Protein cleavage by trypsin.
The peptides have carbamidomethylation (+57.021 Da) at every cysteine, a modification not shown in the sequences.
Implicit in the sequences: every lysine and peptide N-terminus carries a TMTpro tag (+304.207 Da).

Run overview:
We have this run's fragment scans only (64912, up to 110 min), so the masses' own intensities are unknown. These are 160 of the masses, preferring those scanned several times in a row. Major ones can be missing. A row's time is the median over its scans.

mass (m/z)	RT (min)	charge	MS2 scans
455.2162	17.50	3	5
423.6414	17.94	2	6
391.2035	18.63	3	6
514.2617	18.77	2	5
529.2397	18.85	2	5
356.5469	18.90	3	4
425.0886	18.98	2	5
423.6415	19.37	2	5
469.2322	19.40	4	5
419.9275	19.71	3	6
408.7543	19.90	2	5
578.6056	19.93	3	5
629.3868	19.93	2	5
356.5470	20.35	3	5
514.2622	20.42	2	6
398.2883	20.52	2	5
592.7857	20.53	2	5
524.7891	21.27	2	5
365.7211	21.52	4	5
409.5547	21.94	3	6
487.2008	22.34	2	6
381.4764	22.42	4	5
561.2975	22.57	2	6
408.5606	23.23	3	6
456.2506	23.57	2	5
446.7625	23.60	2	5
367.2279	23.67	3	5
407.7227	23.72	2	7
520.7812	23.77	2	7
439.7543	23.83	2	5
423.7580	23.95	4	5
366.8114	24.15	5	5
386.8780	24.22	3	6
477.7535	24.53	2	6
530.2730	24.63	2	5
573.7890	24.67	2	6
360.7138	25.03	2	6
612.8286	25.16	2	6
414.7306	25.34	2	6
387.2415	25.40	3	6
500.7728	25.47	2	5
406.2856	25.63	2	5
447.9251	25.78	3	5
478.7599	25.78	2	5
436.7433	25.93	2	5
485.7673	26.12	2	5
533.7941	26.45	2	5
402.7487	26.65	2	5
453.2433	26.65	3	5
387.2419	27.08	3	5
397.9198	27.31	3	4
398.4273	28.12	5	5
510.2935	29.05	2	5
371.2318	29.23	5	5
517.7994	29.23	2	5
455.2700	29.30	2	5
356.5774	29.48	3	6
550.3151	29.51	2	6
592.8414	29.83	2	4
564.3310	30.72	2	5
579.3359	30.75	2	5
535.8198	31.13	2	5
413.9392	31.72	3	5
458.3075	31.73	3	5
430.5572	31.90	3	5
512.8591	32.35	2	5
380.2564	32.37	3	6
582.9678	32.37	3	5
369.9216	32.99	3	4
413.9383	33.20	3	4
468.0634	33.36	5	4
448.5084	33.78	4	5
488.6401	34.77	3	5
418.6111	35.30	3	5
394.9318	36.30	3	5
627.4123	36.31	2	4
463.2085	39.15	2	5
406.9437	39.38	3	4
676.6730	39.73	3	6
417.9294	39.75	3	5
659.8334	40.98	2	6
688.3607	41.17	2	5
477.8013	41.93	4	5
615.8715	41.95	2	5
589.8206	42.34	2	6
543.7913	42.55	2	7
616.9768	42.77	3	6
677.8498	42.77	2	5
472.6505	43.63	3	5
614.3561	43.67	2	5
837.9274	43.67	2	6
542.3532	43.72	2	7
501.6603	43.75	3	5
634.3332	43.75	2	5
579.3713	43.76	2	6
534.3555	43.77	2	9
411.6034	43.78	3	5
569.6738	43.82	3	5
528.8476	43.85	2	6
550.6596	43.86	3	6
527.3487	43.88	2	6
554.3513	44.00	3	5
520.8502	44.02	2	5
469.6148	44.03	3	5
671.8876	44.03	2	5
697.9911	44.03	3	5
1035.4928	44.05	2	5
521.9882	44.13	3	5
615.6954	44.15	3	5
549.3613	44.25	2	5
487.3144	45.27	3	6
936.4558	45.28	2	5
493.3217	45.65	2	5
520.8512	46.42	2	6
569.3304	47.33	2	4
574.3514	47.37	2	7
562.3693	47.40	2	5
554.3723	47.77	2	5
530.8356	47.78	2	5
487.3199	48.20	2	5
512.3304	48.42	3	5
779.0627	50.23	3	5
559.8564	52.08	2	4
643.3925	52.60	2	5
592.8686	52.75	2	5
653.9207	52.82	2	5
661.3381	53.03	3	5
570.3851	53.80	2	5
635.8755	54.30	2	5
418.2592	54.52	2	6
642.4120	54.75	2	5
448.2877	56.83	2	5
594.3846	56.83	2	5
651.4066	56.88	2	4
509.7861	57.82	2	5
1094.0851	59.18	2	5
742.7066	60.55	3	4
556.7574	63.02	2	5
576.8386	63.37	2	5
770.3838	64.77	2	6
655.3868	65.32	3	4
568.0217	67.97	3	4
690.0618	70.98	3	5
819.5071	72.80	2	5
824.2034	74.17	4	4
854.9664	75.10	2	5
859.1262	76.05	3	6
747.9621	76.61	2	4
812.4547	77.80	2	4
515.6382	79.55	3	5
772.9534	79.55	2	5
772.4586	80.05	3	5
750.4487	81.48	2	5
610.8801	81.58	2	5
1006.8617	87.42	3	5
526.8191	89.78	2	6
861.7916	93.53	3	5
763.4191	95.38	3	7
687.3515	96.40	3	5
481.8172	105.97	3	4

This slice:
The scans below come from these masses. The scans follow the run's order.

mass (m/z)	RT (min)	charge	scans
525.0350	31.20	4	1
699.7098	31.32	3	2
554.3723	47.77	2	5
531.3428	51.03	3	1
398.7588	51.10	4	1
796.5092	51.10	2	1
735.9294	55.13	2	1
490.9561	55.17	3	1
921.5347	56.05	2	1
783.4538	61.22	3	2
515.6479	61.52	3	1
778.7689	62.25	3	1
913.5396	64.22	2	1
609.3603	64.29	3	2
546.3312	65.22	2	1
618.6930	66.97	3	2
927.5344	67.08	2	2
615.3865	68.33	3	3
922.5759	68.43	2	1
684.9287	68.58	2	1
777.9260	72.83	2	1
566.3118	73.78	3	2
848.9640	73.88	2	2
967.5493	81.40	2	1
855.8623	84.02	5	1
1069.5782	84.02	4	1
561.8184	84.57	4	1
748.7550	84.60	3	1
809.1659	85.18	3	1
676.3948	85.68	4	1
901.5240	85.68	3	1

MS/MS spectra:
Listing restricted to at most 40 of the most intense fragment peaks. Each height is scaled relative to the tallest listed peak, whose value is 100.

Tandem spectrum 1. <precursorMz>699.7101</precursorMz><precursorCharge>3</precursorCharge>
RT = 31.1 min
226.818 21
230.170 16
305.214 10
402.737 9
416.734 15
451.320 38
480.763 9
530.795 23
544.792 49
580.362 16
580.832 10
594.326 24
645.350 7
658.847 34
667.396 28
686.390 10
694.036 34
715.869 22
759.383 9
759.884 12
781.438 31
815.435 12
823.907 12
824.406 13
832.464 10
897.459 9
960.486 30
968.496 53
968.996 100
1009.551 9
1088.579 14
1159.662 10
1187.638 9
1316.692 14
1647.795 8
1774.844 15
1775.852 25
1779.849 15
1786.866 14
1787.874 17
Proposed peptide: NRQEQQVENSEK
Chance of being right: 99%
What each peak is: 451.320 y1; 580.362 y2; 667.396 y3; 781.438 y4; 1009.551 y6; 832.464 b4; 416.734 b4++; 480.763 b5++; 1088.579 b6; 544.792 b6++; 1187.638 b7; 594.326 b7++; 1316.692 b8; 658.847 b8++; 715.869 b9++; 759.383 b10++; 823.907 b11++; 686.390 b3-NH3; 815.435 b4-NH3; 694.036 prec-NH3+++; 305.214 whole tag; 759.884 b10++ iso1; 824.406 b11++ iso1

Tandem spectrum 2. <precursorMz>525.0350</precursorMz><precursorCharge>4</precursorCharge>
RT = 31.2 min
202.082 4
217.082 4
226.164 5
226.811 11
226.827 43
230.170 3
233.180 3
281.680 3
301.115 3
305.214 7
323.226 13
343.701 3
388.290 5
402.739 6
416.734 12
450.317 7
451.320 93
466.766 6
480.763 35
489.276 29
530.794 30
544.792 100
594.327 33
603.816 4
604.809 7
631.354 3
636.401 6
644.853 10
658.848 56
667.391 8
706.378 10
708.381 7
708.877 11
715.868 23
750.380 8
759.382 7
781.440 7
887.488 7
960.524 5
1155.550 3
The same neutral mass as scan 1, in a different charge state and at about the same time. Recurring here: scan 1's b6++, b7++, b8++, b9++, b10++, y1, y3 and y4.
Proposed peptide: NRQEQQVENSEK
Chance of being right: 99%
What each peak is: 451.320 y1; 226.164 y1++; 667.391 y3; 781.440 y4; 416.734 b4++; 960.524 b5; 480.763 b5++; 544.792 b6++; 594.327 b7++; 658.848 b8++; 715.868 b9++; 759.382 b10++; 281.680 y2-H2O++; 343.701 b3-NH3++; 750.380 b10-H2O++; 202.082 internal NS; 217.082 internal SE; 305.214 whole tag

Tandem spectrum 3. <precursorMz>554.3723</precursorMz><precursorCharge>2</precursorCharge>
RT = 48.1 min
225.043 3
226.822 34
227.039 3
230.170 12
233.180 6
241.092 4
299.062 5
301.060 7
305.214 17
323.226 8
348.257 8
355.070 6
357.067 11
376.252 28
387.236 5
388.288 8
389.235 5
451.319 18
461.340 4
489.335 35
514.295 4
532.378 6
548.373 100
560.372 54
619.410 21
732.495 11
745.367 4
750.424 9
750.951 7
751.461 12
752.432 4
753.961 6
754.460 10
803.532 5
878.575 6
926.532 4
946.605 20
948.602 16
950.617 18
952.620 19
Proposed peptide: none found

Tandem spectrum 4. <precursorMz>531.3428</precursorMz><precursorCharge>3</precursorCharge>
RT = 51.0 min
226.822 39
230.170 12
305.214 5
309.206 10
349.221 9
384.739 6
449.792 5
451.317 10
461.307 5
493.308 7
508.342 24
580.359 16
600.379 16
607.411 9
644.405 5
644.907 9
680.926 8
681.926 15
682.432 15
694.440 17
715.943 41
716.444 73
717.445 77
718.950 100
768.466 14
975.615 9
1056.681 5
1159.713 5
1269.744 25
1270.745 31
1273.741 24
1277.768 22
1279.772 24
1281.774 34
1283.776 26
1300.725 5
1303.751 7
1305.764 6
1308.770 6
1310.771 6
Proposed peptide: GVRPAISVGK
Chance of being right: 99%
What each peak is: 451.317 y1; 508.342 y2; 607.411 y3; 694.440 y4; 975.615 y7; 461.307 b2; 309.206 b3++; 449.792 b6++; 493.308 b7++; 600.379 b3-NH3; 349.221 b4-NH3++; 768.466 b5-NH3; 384.739 b5-NH3++; 305.214 whole tag

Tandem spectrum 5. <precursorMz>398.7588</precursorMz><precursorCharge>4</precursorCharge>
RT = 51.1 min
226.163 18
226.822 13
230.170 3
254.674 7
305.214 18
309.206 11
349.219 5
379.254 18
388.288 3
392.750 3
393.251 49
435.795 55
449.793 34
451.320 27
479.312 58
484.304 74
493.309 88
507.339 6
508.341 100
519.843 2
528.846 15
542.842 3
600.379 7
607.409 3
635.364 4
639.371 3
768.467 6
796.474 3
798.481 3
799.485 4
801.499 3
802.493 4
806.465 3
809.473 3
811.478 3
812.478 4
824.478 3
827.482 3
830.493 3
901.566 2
Same neutral mass as scan 4, at another charge and at about the same time. Shared peaks include that scan's b3++, b6++, b7++, y1, y2 and y3.
Proposed peptide: GVRPAISVGK
Chance of being right: 99%
What each peak is: 451.320 y1; 226.163 y1++; 508.341 y2; 254.674 y2++; 607.409 y3; 309.206 b3++; 393.251 b5++; 449.793 b6++; 493.309 b7++; 542.842 b8++; 600.379 b3-NH3; 349.219 b4-NH3++; 768.467 b5-NH3; 484.304 b7-H2O++; 305.214 whole tag

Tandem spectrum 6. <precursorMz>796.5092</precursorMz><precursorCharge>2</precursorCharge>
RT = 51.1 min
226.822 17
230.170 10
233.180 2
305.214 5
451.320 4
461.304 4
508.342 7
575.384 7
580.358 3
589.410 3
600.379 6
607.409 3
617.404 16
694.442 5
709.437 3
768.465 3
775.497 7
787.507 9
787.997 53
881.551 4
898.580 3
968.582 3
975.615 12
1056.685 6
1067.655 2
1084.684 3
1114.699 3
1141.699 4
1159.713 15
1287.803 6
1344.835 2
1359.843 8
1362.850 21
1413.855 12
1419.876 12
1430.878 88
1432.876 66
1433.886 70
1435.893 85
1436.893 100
Same neutral mass as scan 5, in a different charge state and at about the same time. The peaks in common include that scan's y1, y2 and y3.
Proposed peptide: GVRPAISVGK
Chance of being right: 99%
What each peak is: 451.320 y1; 508.342 y2; 607.409 y3; 694.442 y4; 975.615 y7; 461.304 b2; 617.404 b3; 898.580 b6; 1084.684 b8; 1141.699 b9; 1114.699 y8-NH3; 600.379 b3-NH3; 768.465 b5-NH3; 881.551 b6-NH3; 968.582 b7-NH3; 1067.655 b8-NH3; 589.410 a3; 1056.685 a8; 787.507 prec-H2O++; 787.997 prec-NH3++; 305.214 whole tag

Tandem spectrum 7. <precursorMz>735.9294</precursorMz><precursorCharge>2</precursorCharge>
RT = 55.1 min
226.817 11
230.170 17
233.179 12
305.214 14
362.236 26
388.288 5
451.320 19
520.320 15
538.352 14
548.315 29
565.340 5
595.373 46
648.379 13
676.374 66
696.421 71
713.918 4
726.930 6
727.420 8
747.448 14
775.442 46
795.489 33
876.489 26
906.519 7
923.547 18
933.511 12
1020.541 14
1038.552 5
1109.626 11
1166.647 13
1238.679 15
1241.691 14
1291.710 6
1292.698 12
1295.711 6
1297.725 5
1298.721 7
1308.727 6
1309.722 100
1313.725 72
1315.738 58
Proposed peptide: GWQVTGSK
Chance of being right: 99%
What each peak is: 451.320 y1; 538.352 y2; 595.373 y3; 696.421 y4; 795.489 y5; 923.547 y6; 1109.626 y7; 362.236 b1; 548.315 b2; 676.374 b3; 775.442 b4; 876.489 b5; 933.511 b6; 1020.541 b7; 906.519 y6-NH3; 520.320 a2; 648.379 a3; 747.448 a4; 726.930 prec-H2O++; 727.420 prec-NH3++; 305.214 whole tag

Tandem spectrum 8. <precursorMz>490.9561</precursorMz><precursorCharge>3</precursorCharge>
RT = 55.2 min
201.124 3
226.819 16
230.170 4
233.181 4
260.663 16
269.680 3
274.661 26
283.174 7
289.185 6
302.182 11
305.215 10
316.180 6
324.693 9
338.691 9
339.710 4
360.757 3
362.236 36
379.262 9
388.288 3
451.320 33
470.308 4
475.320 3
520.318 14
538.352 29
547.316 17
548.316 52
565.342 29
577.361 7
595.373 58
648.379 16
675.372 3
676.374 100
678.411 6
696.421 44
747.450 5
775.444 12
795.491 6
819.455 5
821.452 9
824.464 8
The same neutral mass as scan 7, in a different charge state and at about the same time. The peaks in common include that scan's b2, b3, b4, y1, y2, y3, y4 and y5.
Proposed peptide: GWQVTGSK
Chance of being right: 99%
What each peak is: 451.320 y1; 538.352 y2; 269.680 y2++; 595.373 y3; 696.421 y4; 795.491 y5; 362.236 b1; 548.316 b2; 676.374 b3; 775.444 b4; 577.361 y3-H2O; 289.185 y3-H2O++; 678.411 y4-H2O; 339.710 y4-H2O++; 520.318 a2; 648.379 a3; 747.450 a4; 201.124 internal VT; 305.215 whole tag

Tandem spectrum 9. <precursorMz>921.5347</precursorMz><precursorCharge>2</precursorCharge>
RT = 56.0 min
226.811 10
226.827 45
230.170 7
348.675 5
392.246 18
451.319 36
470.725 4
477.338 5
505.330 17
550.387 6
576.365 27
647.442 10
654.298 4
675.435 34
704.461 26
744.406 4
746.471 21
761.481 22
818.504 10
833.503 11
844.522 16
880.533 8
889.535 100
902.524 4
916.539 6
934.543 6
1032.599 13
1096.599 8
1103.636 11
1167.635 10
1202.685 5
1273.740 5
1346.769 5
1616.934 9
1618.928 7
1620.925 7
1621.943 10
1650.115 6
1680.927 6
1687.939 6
Proposed peptide: SIAVASTM[+15.9949]GPGVK
Chance of being right: 99%
What each peak is: 451.319 y1; 550.387 y2; 704.461 y4; 761.481 y5; 1096.599 y8; 1167.635 y9; 392.246 b1; 505.330 b2; 576.365 b3; 675.435 b4; 746.471 b5; 833.503 b6; 934.543 b7; 844.522 y6-CH4SO; 1032.599 y8-CH4SO; 1103.636 y9-CH4SO; 1273.740 y11-CH4SO; 916.539 b7-H2O; 477.338 a2; 647.442 a4; 889.535 prec-CH4SO++

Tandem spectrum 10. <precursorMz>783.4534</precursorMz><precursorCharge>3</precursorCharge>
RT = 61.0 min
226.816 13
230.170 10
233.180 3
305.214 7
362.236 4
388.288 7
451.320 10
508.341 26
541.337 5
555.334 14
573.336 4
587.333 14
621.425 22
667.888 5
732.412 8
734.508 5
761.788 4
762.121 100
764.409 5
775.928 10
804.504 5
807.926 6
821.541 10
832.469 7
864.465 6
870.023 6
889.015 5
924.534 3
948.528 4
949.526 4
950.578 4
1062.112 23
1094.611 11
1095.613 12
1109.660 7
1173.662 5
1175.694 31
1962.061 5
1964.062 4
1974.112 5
Proposed peptide: GM[+15.9949]TMKPGAESIIGK
Chance of being right: 95%
Competing matches: GMTM[+15.9949]KPGAESIIGK (5%)
What each peak is, taking the likeliest candidate: 451.320 y1; 508.341 y2; 621.425 y3; 734.508 y4; 821.541 y5; 950.578 y6; 1175.694 y9; 804.504 y10++; 870.023 y11++; 362.236 b1; 1173.662 b5; 587.333 b5++; 764.409 b9++; 807.926 b10++; 864.465 b11++; 949.526 b13++; 1109.660 b5-CH4SO; 762.121 prec-CH4SO+++; 305.214 whole tag

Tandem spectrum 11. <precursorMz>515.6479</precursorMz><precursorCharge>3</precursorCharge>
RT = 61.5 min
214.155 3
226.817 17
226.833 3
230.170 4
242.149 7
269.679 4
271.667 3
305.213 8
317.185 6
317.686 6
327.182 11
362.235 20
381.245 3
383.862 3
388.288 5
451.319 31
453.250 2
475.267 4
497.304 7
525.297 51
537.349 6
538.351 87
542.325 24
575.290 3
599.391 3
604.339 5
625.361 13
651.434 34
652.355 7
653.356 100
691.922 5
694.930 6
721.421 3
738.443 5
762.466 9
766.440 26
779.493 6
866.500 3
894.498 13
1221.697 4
Proposed peptide: GYQLQISK
Chance of being right: 99%
What each peak is: 451.319 y1; 538.351 y2; 269.679 y2++; 651.434 y3; 779.493 y4; 362.235 b1; 525.297 b2; 653.356 b3; 766.440 b4; 894.498 b5; 762.466 y4-NH3; 381.245 y4-H2O++; 497.304 a2; 625.361 a3; 738.443 a4; 866.500 a5; 214.155 internal QL-CO; 242.149 internal QL; 305.213 whole tag

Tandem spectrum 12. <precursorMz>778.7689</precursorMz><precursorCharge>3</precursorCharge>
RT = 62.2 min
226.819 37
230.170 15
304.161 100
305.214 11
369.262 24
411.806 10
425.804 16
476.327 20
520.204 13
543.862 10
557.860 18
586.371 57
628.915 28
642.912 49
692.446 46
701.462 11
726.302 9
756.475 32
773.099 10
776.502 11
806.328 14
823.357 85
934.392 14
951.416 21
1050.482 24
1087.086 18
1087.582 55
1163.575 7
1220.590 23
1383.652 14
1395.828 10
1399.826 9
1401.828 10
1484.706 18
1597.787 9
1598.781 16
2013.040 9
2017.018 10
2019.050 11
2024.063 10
Proposed peptide: KITYGIVQPGSYDER
Chance of being right: 99%
What each peak is: 304.161 y2; 726.302 y6; 823.357 y7; 951.416 y8; 1050.482 y9; 1163.575 y10; 1220.590 y11; 1383.652 y12; 1484.706 y13; 1597.787 y14; 369.262 b1++; 425.804 b2++; 476.327 b3++; 557.860 b4++; 586.371 b5++; 642.912 b6++; 692.446 b7++; 756.475 b8++; 806.328 y7-NH3; 934.392 y8-NH3; 773.099 prec-NH3+++; 520.204 internal PGSYD; 305.214 whole tag; 1598.781 y14 iso1

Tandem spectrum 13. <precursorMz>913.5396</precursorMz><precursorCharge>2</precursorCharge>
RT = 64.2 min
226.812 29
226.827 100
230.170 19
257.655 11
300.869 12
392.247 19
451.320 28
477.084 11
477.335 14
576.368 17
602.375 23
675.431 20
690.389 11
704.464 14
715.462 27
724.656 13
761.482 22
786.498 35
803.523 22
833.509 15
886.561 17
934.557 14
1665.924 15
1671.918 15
Relative to scan 9, the neutral mass is about 15.99 Da lighter. Shared peaks include scan 9's b1, b3, b4, b6, b7, y1, y4 and y5.
Proposed peptide: SIAVASTMGPGVK
Chance of being right: 99%
What each peak is: 451.320 y1; 704.464 y4; 761.482 y5; 392.247 b1; 576.368 b3; 675.431 b4; 833.509 b6; 934.557 b7; 477.335 a2

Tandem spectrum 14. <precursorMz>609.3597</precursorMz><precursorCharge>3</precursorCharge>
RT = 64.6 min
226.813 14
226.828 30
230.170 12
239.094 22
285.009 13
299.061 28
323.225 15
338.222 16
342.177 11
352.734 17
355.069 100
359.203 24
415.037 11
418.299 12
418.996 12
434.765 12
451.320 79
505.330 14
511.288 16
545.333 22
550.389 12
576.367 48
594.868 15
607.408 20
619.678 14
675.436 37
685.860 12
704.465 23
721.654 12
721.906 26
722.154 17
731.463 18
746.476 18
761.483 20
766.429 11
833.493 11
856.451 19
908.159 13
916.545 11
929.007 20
The same neutral mass as scan 13, in a different charge state and at about the same time. The peaks in common include that scan's b3, b4, y1, y4 and y5.
Proposed peptide: SIAVASTMGPGVK
Chance of being right: 99%
What each peak is: 451.320 y1; 550.389 y2; 607.408 y3; 704.465 y4; 352.734 y4++; 761.483 y5; 505.330 b2; 576.367 b3; 675.436 b4; 746.476 b5; 916.545 b7-H2O

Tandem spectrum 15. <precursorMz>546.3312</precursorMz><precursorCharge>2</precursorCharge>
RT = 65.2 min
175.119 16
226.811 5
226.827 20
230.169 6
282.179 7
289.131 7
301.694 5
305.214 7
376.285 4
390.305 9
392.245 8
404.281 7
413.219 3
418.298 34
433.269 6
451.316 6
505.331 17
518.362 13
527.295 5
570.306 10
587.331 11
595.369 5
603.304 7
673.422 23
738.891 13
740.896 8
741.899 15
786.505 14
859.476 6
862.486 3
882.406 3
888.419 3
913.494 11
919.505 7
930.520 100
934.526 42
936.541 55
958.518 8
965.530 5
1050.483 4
Proposed peptide: SLPALMR
Chance of being right: 80%
What each peak is: 175.119 y1; 587.331 y5; 392.245 b1; 505.331 b2; 673.422 b4; 786.505 b5; 289.131 y2-NH3; 570.306 y5-NH3; 305.214 whole tag

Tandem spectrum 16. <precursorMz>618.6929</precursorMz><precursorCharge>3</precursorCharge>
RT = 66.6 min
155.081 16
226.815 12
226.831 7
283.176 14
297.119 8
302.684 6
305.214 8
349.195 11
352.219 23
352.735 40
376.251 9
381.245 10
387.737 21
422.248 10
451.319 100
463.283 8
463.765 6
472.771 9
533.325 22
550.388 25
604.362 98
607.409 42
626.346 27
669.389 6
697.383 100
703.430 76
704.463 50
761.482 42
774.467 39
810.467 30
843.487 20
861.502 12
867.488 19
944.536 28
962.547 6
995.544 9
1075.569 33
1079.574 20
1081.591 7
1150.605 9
Against scan 13, the neutral mass is about 27.99 Da heavier. Shared peaks include that scan's y1, y4 and y5. Moved by the same mass: scan 13's b3 to 604.362, b4 to 703.430, b6 to 861.502, b7 to 962.547.
Proposed peptide: S[+27.9949]IAVASTMGPGVK
Chance of being right: 90%
What each peak is: 451.319 y1; 550.388 y2; 607.409 y3; 704.463 y4; 352.735 y4++; 761.482 y5; 381.245 y5++; 533.325 b2; 604.362 b3; 703.430 b4; 774.467 b5; 861.502 b6; 962.547 b7; 1150.605 b9; 843.487 b6-H2O; 944.536 b7-H2O; 1075.569 b8-H2O; 155.081 internal GP; 305.214 whole tag

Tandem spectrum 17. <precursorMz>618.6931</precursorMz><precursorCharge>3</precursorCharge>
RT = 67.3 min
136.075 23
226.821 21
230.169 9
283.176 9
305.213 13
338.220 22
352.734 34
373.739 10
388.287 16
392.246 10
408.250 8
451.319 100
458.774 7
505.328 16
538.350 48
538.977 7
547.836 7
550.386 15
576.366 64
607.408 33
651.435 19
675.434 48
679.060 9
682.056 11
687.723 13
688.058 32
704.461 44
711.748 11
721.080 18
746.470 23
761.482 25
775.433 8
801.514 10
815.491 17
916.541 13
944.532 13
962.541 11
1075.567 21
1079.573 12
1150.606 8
The same precursor as scan 16. A modification may sit on another residue here, which would move the fragments between the two sites. Shared peaks include scan 16's b7, b9, y1, y2, y3, y4, y4++ and y5.
Proposed peptide: SIAVAST[+27.9949]MGPGVK
Chance of being right: 75%
Competing matches: SIAVAS[+27.9949]TMGPGVK (10%)
What each peak is, taking the likeliest candidate: 451.319 y1; 550.386 y2; 607.408 y3; 704.461 y4; 352.734 y4++; 761.482 y5; 392.246 b1; 505.328 b2; 576.366 b3; 675.434 b4; 746.470 b5; 962.541 b7; 1150.606 b9; 815.491 b6-H2O; 944.532 b7-H2O; 1075.567 b8-H2O; 305.213 whole tag

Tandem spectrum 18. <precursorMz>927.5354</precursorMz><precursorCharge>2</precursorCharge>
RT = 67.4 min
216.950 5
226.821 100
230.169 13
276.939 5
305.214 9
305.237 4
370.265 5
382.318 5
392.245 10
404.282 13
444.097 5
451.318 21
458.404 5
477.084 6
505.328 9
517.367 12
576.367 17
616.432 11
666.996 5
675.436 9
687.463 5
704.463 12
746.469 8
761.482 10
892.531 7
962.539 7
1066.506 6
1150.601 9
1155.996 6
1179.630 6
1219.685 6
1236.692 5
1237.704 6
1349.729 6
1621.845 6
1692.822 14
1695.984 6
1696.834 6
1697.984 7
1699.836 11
Same neutral mass as scan 16, in a different charge state. A modification may sit on another residue here, which would move the fragments between the two sites. The peaks in common include scan 16's b7, b9, y1, y4 and y5.
Proposed peptide: SIAVAS[+27.9949]TMGPGVK
Chance of being right: 55%
Competing matches: SIAVAST[+27.9949]MGPGVK (35%)
What each peak is, taking the likeliest candidate: 451.318 y1; 704.463 y4; 761.482 y5; 892.531 y6; 1179.630 y9; 1349.729 y11; 392.245 b1; 505.328 b2; 576.367 b3; 675.436 b4; 746.469 b5; 962.539 b7; 1150.601 b9; 305.214 whole tag

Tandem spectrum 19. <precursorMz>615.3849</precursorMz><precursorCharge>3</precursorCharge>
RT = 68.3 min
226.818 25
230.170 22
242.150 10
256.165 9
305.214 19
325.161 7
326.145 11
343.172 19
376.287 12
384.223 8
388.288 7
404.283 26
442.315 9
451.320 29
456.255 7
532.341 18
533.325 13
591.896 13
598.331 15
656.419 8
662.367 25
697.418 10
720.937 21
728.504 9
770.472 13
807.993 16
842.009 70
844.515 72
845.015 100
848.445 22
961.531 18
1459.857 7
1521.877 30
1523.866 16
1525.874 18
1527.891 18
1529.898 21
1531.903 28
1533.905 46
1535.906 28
Proposed peptide: VEEWIKK
Chance of being right: 99%
What each peak is: 451.320 y1; 442.315 y2++; 591.896 y4++; 656.419 y5++; 720.937 y6++; 404.283 b1; 533.325 b2; 662.367 b3; 848.445 b4; 961.531 b5; 697.418 b6++; 376.287 a1; 305.214 whole tag

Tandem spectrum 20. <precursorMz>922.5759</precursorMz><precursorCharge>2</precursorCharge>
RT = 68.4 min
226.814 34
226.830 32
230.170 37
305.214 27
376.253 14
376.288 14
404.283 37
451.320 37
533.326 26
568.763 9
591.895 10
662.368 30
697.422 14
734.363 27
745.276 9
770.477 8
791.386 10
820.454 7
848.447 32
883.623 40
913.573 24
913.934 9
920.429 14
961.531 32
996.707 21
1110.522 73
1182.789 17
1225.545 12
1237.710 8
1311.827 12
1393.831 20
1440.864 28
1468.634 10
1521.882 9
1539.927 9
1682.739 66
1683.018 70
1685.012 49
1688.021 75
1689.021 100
Same neutral mass as scan 19, in a different charge state and at about the same time. Shared peaks include scan 19's b1, b2, b3, b4, b5, b6++, y1 and y4++.
Proposed peptide: VEEWIKK
Chance of being right: 99%
What each peak is: 451.320 y1; 883.623 y2; 996.707 y3; 1182.789 y4; 591.895 y4++; 1311.827 y5; 1440.864 y6; 404.283 b1; 533.326 b2; 662.368 b3; 848.447 b4; 961.531 b5; 1393.831 b6; 697.422 b6++; 376.288 a1; 820.454 a4; 913.573 prec-H2O++; 305.214 whole tag

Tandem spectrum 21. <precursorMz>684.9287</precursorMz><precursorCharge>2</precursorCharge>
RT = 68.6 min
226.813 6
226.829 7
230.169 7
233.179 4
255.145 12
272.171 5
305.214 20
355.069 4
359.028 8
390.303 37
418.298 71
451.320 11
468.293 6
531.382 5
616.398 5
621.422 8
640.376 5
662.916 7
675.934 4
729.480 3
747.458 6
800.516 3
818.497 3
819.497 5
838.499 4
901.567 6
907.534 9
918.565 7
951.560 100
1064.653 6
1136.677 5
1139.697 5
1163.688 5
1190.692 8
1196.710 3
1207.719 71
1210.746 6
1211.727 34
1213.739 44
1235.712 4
Proposed peptide: IPTIATPVPR
Chance of being right: 99%
What each peak is: 272.171 y2; 468.293 y4; 640.376 y6; 951.560 y9; 418.298 b1; 616.398 b3; 729.480 b4; 800.516 b5; 901.567 b6; 255.145 y2-NH3; 390.303 a1; 305.214 whole tag

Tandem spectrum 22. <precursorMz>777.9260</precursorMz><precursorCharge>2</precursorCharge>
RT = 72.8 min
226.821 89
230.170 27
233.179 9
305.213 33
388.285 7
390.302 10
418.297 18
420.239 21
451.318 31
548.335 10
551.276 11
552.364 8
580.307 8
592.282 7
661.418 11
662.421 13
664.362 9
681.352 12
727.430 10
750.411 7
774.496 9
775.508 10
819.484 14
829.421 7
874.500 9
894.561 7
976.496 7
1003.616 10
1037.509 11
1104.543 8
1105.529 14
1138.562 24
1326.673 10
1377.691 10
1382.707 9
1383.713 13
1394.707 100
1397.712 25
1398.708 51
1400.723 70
Proposed peptide: GSMTFFEK
Chance of being right: 90%
What each peak is: 451.318 y1; 727.430 y3; 874.500 y4; 580.307 b3; 681.352 b4; 1104.543 b7; 305.213 whole tag

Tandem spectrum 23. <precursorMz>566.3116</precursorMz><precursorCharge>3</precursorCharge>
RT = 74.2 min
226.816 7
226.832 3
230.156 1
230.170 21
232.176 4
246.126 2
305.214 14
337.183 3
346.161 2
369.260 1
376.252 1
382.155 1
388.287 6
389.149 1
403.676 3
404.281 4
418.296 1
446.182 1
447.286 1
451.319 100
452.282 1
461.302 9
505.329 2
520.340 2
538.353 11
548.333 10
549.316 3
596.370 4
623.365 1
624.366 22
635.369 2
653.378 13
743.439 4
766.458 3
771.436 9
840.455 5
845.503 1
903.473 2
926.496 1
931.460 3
Proposed peptide: VGYFCLDSK
Chance of being right: 99%
What each peak is: 451.319 y1; 538.353 y2; 653.378 y3; 766.458 y4; 926.496 y5; 404.281 b1; 461.302 b2; 624.366 b3; 771.436 b4; 931.460 b5; 520.340 y2-H2O; 635.369 y3-H2O; 596.370 a3; 743.439 a4; 903.473 a5; 389.149 internal CLD; 305.214 whole tag

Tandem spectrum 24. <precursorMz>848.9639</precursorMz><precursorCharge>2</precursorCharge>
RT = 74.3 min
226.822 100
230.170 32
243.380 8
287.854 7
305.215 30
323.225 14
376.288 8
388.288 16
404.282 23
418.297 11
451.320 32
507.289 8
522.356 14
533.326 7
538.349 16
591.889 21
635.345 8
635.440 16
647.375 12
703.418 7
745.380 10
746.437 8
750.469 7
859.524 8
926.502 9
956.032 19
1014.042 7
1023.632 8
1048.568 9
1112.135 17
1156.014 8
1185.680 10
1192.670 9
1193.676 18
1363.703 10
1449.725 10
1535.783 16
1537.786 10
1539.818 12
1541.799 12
The same neutral mass as scan 23, at another charge and at about the same time. The peaks in common include that scan's b1, y1, y2 and y5.
Proposed peptide: VGYFCLDSK
Chance of being right: 90%
What each peak is: 451.320 y1; 538.349 y2; 926.502 y5; 404.282 b1; 376.288 a1; 305.215 whole tag

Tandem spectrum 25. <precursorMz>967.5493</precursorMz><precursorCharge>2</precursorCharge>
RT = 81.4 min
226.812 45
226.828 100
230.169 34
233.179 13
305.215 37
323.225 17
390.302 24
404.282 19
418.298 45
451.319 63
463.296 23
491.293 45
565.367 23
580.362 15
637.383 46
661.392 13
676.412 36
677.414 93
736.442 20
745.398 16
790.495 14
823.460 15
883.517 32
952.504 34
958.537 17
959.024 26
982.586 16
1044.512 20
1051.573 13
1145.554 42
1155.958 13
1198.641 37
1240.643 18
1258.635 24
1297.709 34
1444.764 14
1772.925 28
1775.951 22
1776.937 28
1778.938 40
Proposed peptide: LFNGSEVFVGEK
Chance of being right: 99%
What each peak is: 451.319 y1; 580.362 y2; 637.383 y3; 883.517 y5; 982.586 y6; 418.298 b1; 565.367 b2; 823.460 b5; 952.504 b6; 1051.573 b7; 1198.641 b8; 1297.709 b9; 661.392 b3-H2O; 390.302 a1; 958.537 prec-H2O++; 959.024 prec-NH3++; 305.215 whole tag

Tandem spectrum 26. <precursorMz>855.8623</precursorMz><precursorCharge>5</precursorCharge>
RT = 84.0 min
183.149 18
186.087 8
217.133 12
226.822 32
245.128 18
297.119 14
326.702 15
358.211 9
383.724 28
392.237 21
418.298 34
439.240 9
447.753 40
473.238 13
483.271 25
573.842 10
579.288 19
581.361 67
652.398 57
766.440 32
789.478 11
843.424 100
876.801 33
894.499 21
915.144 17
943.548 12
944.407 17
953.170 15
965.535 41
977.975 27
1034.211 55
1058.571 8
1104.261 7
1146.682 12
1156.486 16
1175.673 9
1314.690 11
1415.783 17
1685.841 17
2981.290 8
Proposed peptide: LYANQAPIPFLN[+0.9840]GALKPGDPKPDYSDFQER
Chance of being right: 85%
What each peak is: 579.288 y4; 944.407 y7; 1156.486 y9; 1685.841 y11; 843.424 y11++; 977.975 y14++; 1314.690 y18++; 876.801 y18+++; 915.144 y19+++; 1034.211 y22+++; 1104.261 y24+++; 418.298 b1; 581.361 b2; 652.398 b3; 766.440 b4; 894.499 b5; 965.535 b6; 1175.673 b8; 186.087 internal AN; 217.133 internal PF-CO; 245.128 internal PF; 358.211 internal IPF; 473.238 internal PFLN[+0.9840]

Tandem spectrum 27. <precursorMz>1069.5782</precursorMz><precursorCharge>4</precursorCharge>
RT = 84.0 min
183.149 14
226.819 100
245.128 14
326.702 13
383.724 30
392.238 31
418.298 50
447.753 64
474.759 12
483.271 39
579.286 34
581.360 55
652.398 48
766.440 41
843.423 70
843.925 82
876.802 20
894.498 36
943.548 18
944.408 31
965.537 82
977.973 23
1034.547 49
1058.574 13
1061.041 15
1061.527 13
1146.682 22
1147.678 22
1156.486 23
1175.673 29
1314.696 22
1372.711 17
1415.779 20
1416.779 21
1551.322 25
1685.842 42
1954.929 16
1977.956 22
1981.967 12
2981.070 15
Same neutral mass as scan 26, at another charge and at about the same time. Recurring here: that scan's y4, y7, y9, y11, y11++, y14++, y18++ and y18+++.
Proposed peptide: LYANQAPIPFLN[+0.9840]GALKPGDPKPDYSDFQER
Chance of being right: 85%
What each peak is: 579.286 y4; 944.408 y7; 1156.486 y9; 1685.842 y11; 843.423 y11++; 1954.929 y14; 977.973 y14++; 1314.696 y18++; 876.802 y18+++; 418.298 b1; 581.360 b2; 652.398 b3; 766.440 b4; 894.498 b5; 965.537 b6; 1175.673 b8; 1147.678 a8; 245.128 internal PF; 843.925 y11++ iso1

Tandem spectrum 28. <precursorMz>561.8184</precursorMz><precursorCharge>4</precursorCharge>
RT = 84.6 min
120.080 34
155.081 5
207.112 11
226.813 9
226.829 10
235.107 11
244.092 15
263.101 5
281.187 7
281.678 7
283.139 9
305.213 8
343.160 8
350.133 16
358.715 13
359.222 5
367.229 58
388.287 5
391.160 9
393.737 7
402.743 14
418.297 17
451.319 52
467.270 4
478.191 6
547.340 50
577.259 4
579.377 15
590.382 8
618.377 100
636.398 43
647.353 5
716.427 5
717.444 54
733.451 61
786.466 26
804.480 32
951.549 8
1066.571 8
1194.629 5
Proposed peptide: LEAVSFDQVFAPGQK
Chance of being right: 99%
What each peak is: 451.319 y1; 579.377 y2; 636.398 y3; 733.451 y4; 367.229 y4++; 402.743 y5++; 647.353 y9++; 418.297 b1; 547.340 b2; 618.377 b3; 717.444 b4; 804.480 b5; 951.549 b6; 1066.571 b7; 1194.629 b8; 281.678 y2-NH3++; 716.427 y4-NH3; 358.715 y4-NH3++; 786.466 b5-H2O; 590.382 a3; 155.081 internal PG; 207.112 internal SF-CO; 235.107 internal SF; 244.092 internal DQ; 263.101 internal FD; 283.139 internal PGQ; 343.160 internal DQV; 350.133 internal SFD; 391.160 internal FDQ; 478.191 internal SFDQ; 120.080 imm F; 305.213 whole tag

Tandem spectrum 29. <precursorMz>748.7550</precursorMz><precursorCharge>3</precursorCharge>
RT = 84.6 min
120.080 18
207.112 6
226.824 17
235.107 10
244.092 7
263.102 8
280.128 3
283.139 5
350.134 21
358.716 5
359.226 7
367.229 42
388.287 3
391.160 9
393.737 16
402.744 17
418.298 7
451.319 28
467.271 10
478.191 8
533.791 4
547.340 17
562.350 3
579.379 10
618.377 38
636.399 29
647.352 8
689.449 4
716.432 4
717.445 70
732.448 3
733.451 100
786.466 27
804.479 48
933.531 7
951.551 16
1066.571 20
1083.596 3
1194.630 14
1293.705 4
Same neutral mass as scan 28, at another charge and at about the same time. Shared peaks include scan 28's b7, b8, y1, y2, y3, y4, y4++ and y5++.
Proposed peptide: LEAVSFDQVFAPGQK
Chance of being right: 99%
What each peak is: 451.319 y1; 579.379 y2; 636.399 y3; 733.451 y4; 367.229 y4++; 402.744 y5++; 418.298 b1; 547.340 b2; 618.377 b3; 717.445 b4; 804.479 b5; 951.551 b6; 1066.571 b7; 1194.630 b8; 1293.705 b9; 562.350 y2-NH3; 358.716 y4-NH3++; 786.466 b5-H2O; 933.531 b6-H2O; 689.449 a4; 207.112 internal SF-CO; 235.107 internal SF; 244.092 internal DQ; 263.102 internal FD; 283.139 internal PGQ; 350.134 internal SFD; 391.160 internal FDQ; 478.191 internal SFDQ; 120.080 imm F

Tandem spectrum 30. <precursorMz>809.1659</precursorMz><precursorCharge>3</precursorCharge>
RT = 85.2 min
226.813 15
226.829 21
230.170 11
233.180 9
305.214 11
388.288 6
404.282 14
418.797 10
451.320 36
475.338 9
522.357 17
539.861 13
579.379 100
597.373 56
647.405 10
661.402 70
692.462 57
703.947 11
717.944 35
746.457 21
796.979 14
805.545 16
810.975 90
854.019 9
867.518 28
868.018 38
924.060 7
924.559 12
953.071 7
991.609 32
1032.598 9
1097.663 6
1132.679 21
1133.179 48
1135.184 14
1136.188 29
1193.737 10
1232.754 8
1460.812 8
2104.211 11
Proposed peptide: VKIEDQIGEILGAK
Chance of being right: 99%
What each peak is: 451.320 y1; 522.357 y2; 579.379 y3; 692.462 y4; 805.545 y5; 991.609 y7; 1232.754 y9; 404.282 b1; 418.797 b2++; 475.338 b3++; 539.861 b4++; 1193.737 b5; 597.373 b5++; 661.402 b6++; 717.944 b7++; 746.457 b8++; 810.975 b9++; 867.518 b10++; 924.060 b11++; 305.214 whole tag; 868.018 b10++ iso1; 924.559 b11++ iso1

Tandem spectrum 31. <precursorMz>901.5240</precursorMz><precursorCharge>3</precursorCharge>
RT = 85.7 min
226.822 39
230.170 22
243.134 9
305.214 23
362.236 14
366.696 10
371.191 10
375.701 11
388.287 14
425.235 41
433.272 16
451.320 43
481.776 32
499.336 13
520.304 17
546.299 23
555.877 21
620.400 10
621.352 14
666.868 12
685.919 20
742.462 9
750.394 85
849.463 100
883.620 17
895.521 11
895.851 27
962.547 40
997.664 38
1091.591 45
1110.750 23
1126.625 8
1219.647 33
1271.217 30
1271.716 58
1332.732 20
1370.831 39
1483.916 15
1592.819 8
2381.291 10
Proposed peptide: GASTEVLEQIMELNKK
Chance of being right: 99%
What each peak is: 451.320 y1; 883.620 y2; 997.664 y3; 499.336 y3++; 1110.750 y4; 555.877 y4++; 620.400 y5++; 1370.831 y6; 685.919 y6++; 1483.916 y7; 742.462 y7++; 362.236 b1; 433.272 b2; 520.304 b3; 621.352 b4; 750.394 b5; 849.463 b6; 962.547 b7; 1091.591 b8; 1219.647 b9; 1332.732 b10; 1592.819 b12; 1126.625 b15++; 895.521 prec-H2O+++; 895.851 prec-NH3+++; 243.134 internal LE; 371.191 internal LEQ; 305.214 whole tag

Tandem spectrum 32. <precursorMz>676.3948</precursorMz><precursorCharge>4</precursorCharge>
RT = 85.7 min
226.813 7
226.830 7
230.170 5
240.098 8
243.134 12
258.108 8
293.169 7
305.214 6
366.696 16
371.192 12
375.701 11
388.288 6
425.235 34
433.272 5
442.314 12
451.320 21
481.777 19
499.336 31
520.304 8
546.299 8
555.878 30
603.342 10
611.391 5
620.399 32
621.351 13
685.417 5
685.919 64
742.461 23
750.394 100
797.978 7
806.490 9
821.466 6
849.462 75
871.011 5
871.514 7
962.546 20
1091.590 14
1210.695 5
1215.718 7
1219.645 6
The same neutral mass as scan 31, in a different charge state and at about the same time. The peaks in common include scan 31's b8, b9, y1, y3++, y4++, y5++, y6++ and y7++.
Proposed peptide: GASTEVLEQIMELNKK
Chance of being right: 99%
What each peak is: 451.320 y1; 442.314 y2++; 499.336 y3++; 555.878 y4++; 620.399 y5++; 685.919 y6++; 742.461 y7++; 806.490 y8++; 871.011 y9++; 433.272 b2; 520.304 b3; 621.351 b4; 750.394 b5; 849.462 b6; 962.546 b7; 1091.590 b8; 1219.645 b9; 611.391 y5-H2O++; 797.978 y8-NH3++; 603.342 b4-H2O; 821.466 a6; 240.098 internal EQ-H2O; 243.134 internal LE; 258.108 internal EQ; 371.192 internal LEQ; 305.214 whole tag; 871.514 y9++ iso1

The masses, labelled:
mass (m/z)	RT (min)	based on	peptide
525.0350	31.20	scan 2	NRQEQQVENSEK
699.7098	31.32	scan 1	NRQEQQVENSEK
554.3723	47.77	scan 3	unassigned
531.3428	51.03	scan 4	GVRPAISVGK
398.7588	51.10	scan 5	GVRPAISVGK
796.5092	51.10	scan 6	GVRPAISVGK
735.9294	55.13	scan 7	GWQVTGSK
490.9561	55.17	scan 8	GWQVTGSK
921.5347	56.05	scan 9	SIAVASTM[+15.9949]GPGVK
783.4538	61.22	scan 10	GM[+15.9949]TMKPGAESIIGK (site uncertain)
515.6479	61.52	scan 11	GYQLQISK
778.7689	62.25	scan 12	KITYGIVQPGSYDER
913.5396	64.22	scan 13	SIAVASTMGPGVK
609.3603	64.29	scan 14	SIAVASTMGPGVK
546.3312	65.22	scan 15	SLPALMR (uncertain)
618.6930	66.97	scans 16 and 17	S[+27.9949]IAVASTMGPGVK
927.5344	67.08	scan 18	SIAVAS[+27.9949]TMGPGVK (site uncertain)
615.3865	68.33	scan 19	VEEWIKK
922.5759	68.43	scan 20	VEEWIKK
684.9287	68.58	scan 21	IPTIATPVPR
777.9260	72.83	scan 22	GSMTFFEK
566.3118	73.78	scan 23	VGYFCLDSK
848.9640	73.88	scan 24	VGYFCLDSK
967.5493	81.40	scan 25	LFNGSEVFVGEK
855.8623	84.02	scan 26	LYANQAPIPFLN[+0.9840]GALKPGDPKPDYSDFQER
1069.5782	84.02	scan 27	LYANQAPIPFLN[+0.9840]GALKPGDPKPDYSDFQER
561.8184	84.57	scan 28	LEAVSFDQVFAPGQK
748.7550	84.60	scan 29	LEAVSFDQVFAPGQK
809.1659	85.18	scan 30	VKIEDQIGEILGAK
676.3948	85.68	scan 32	GASTEVLEQIMELNKK
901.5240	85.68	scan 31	GASTEVLEQIMELNKK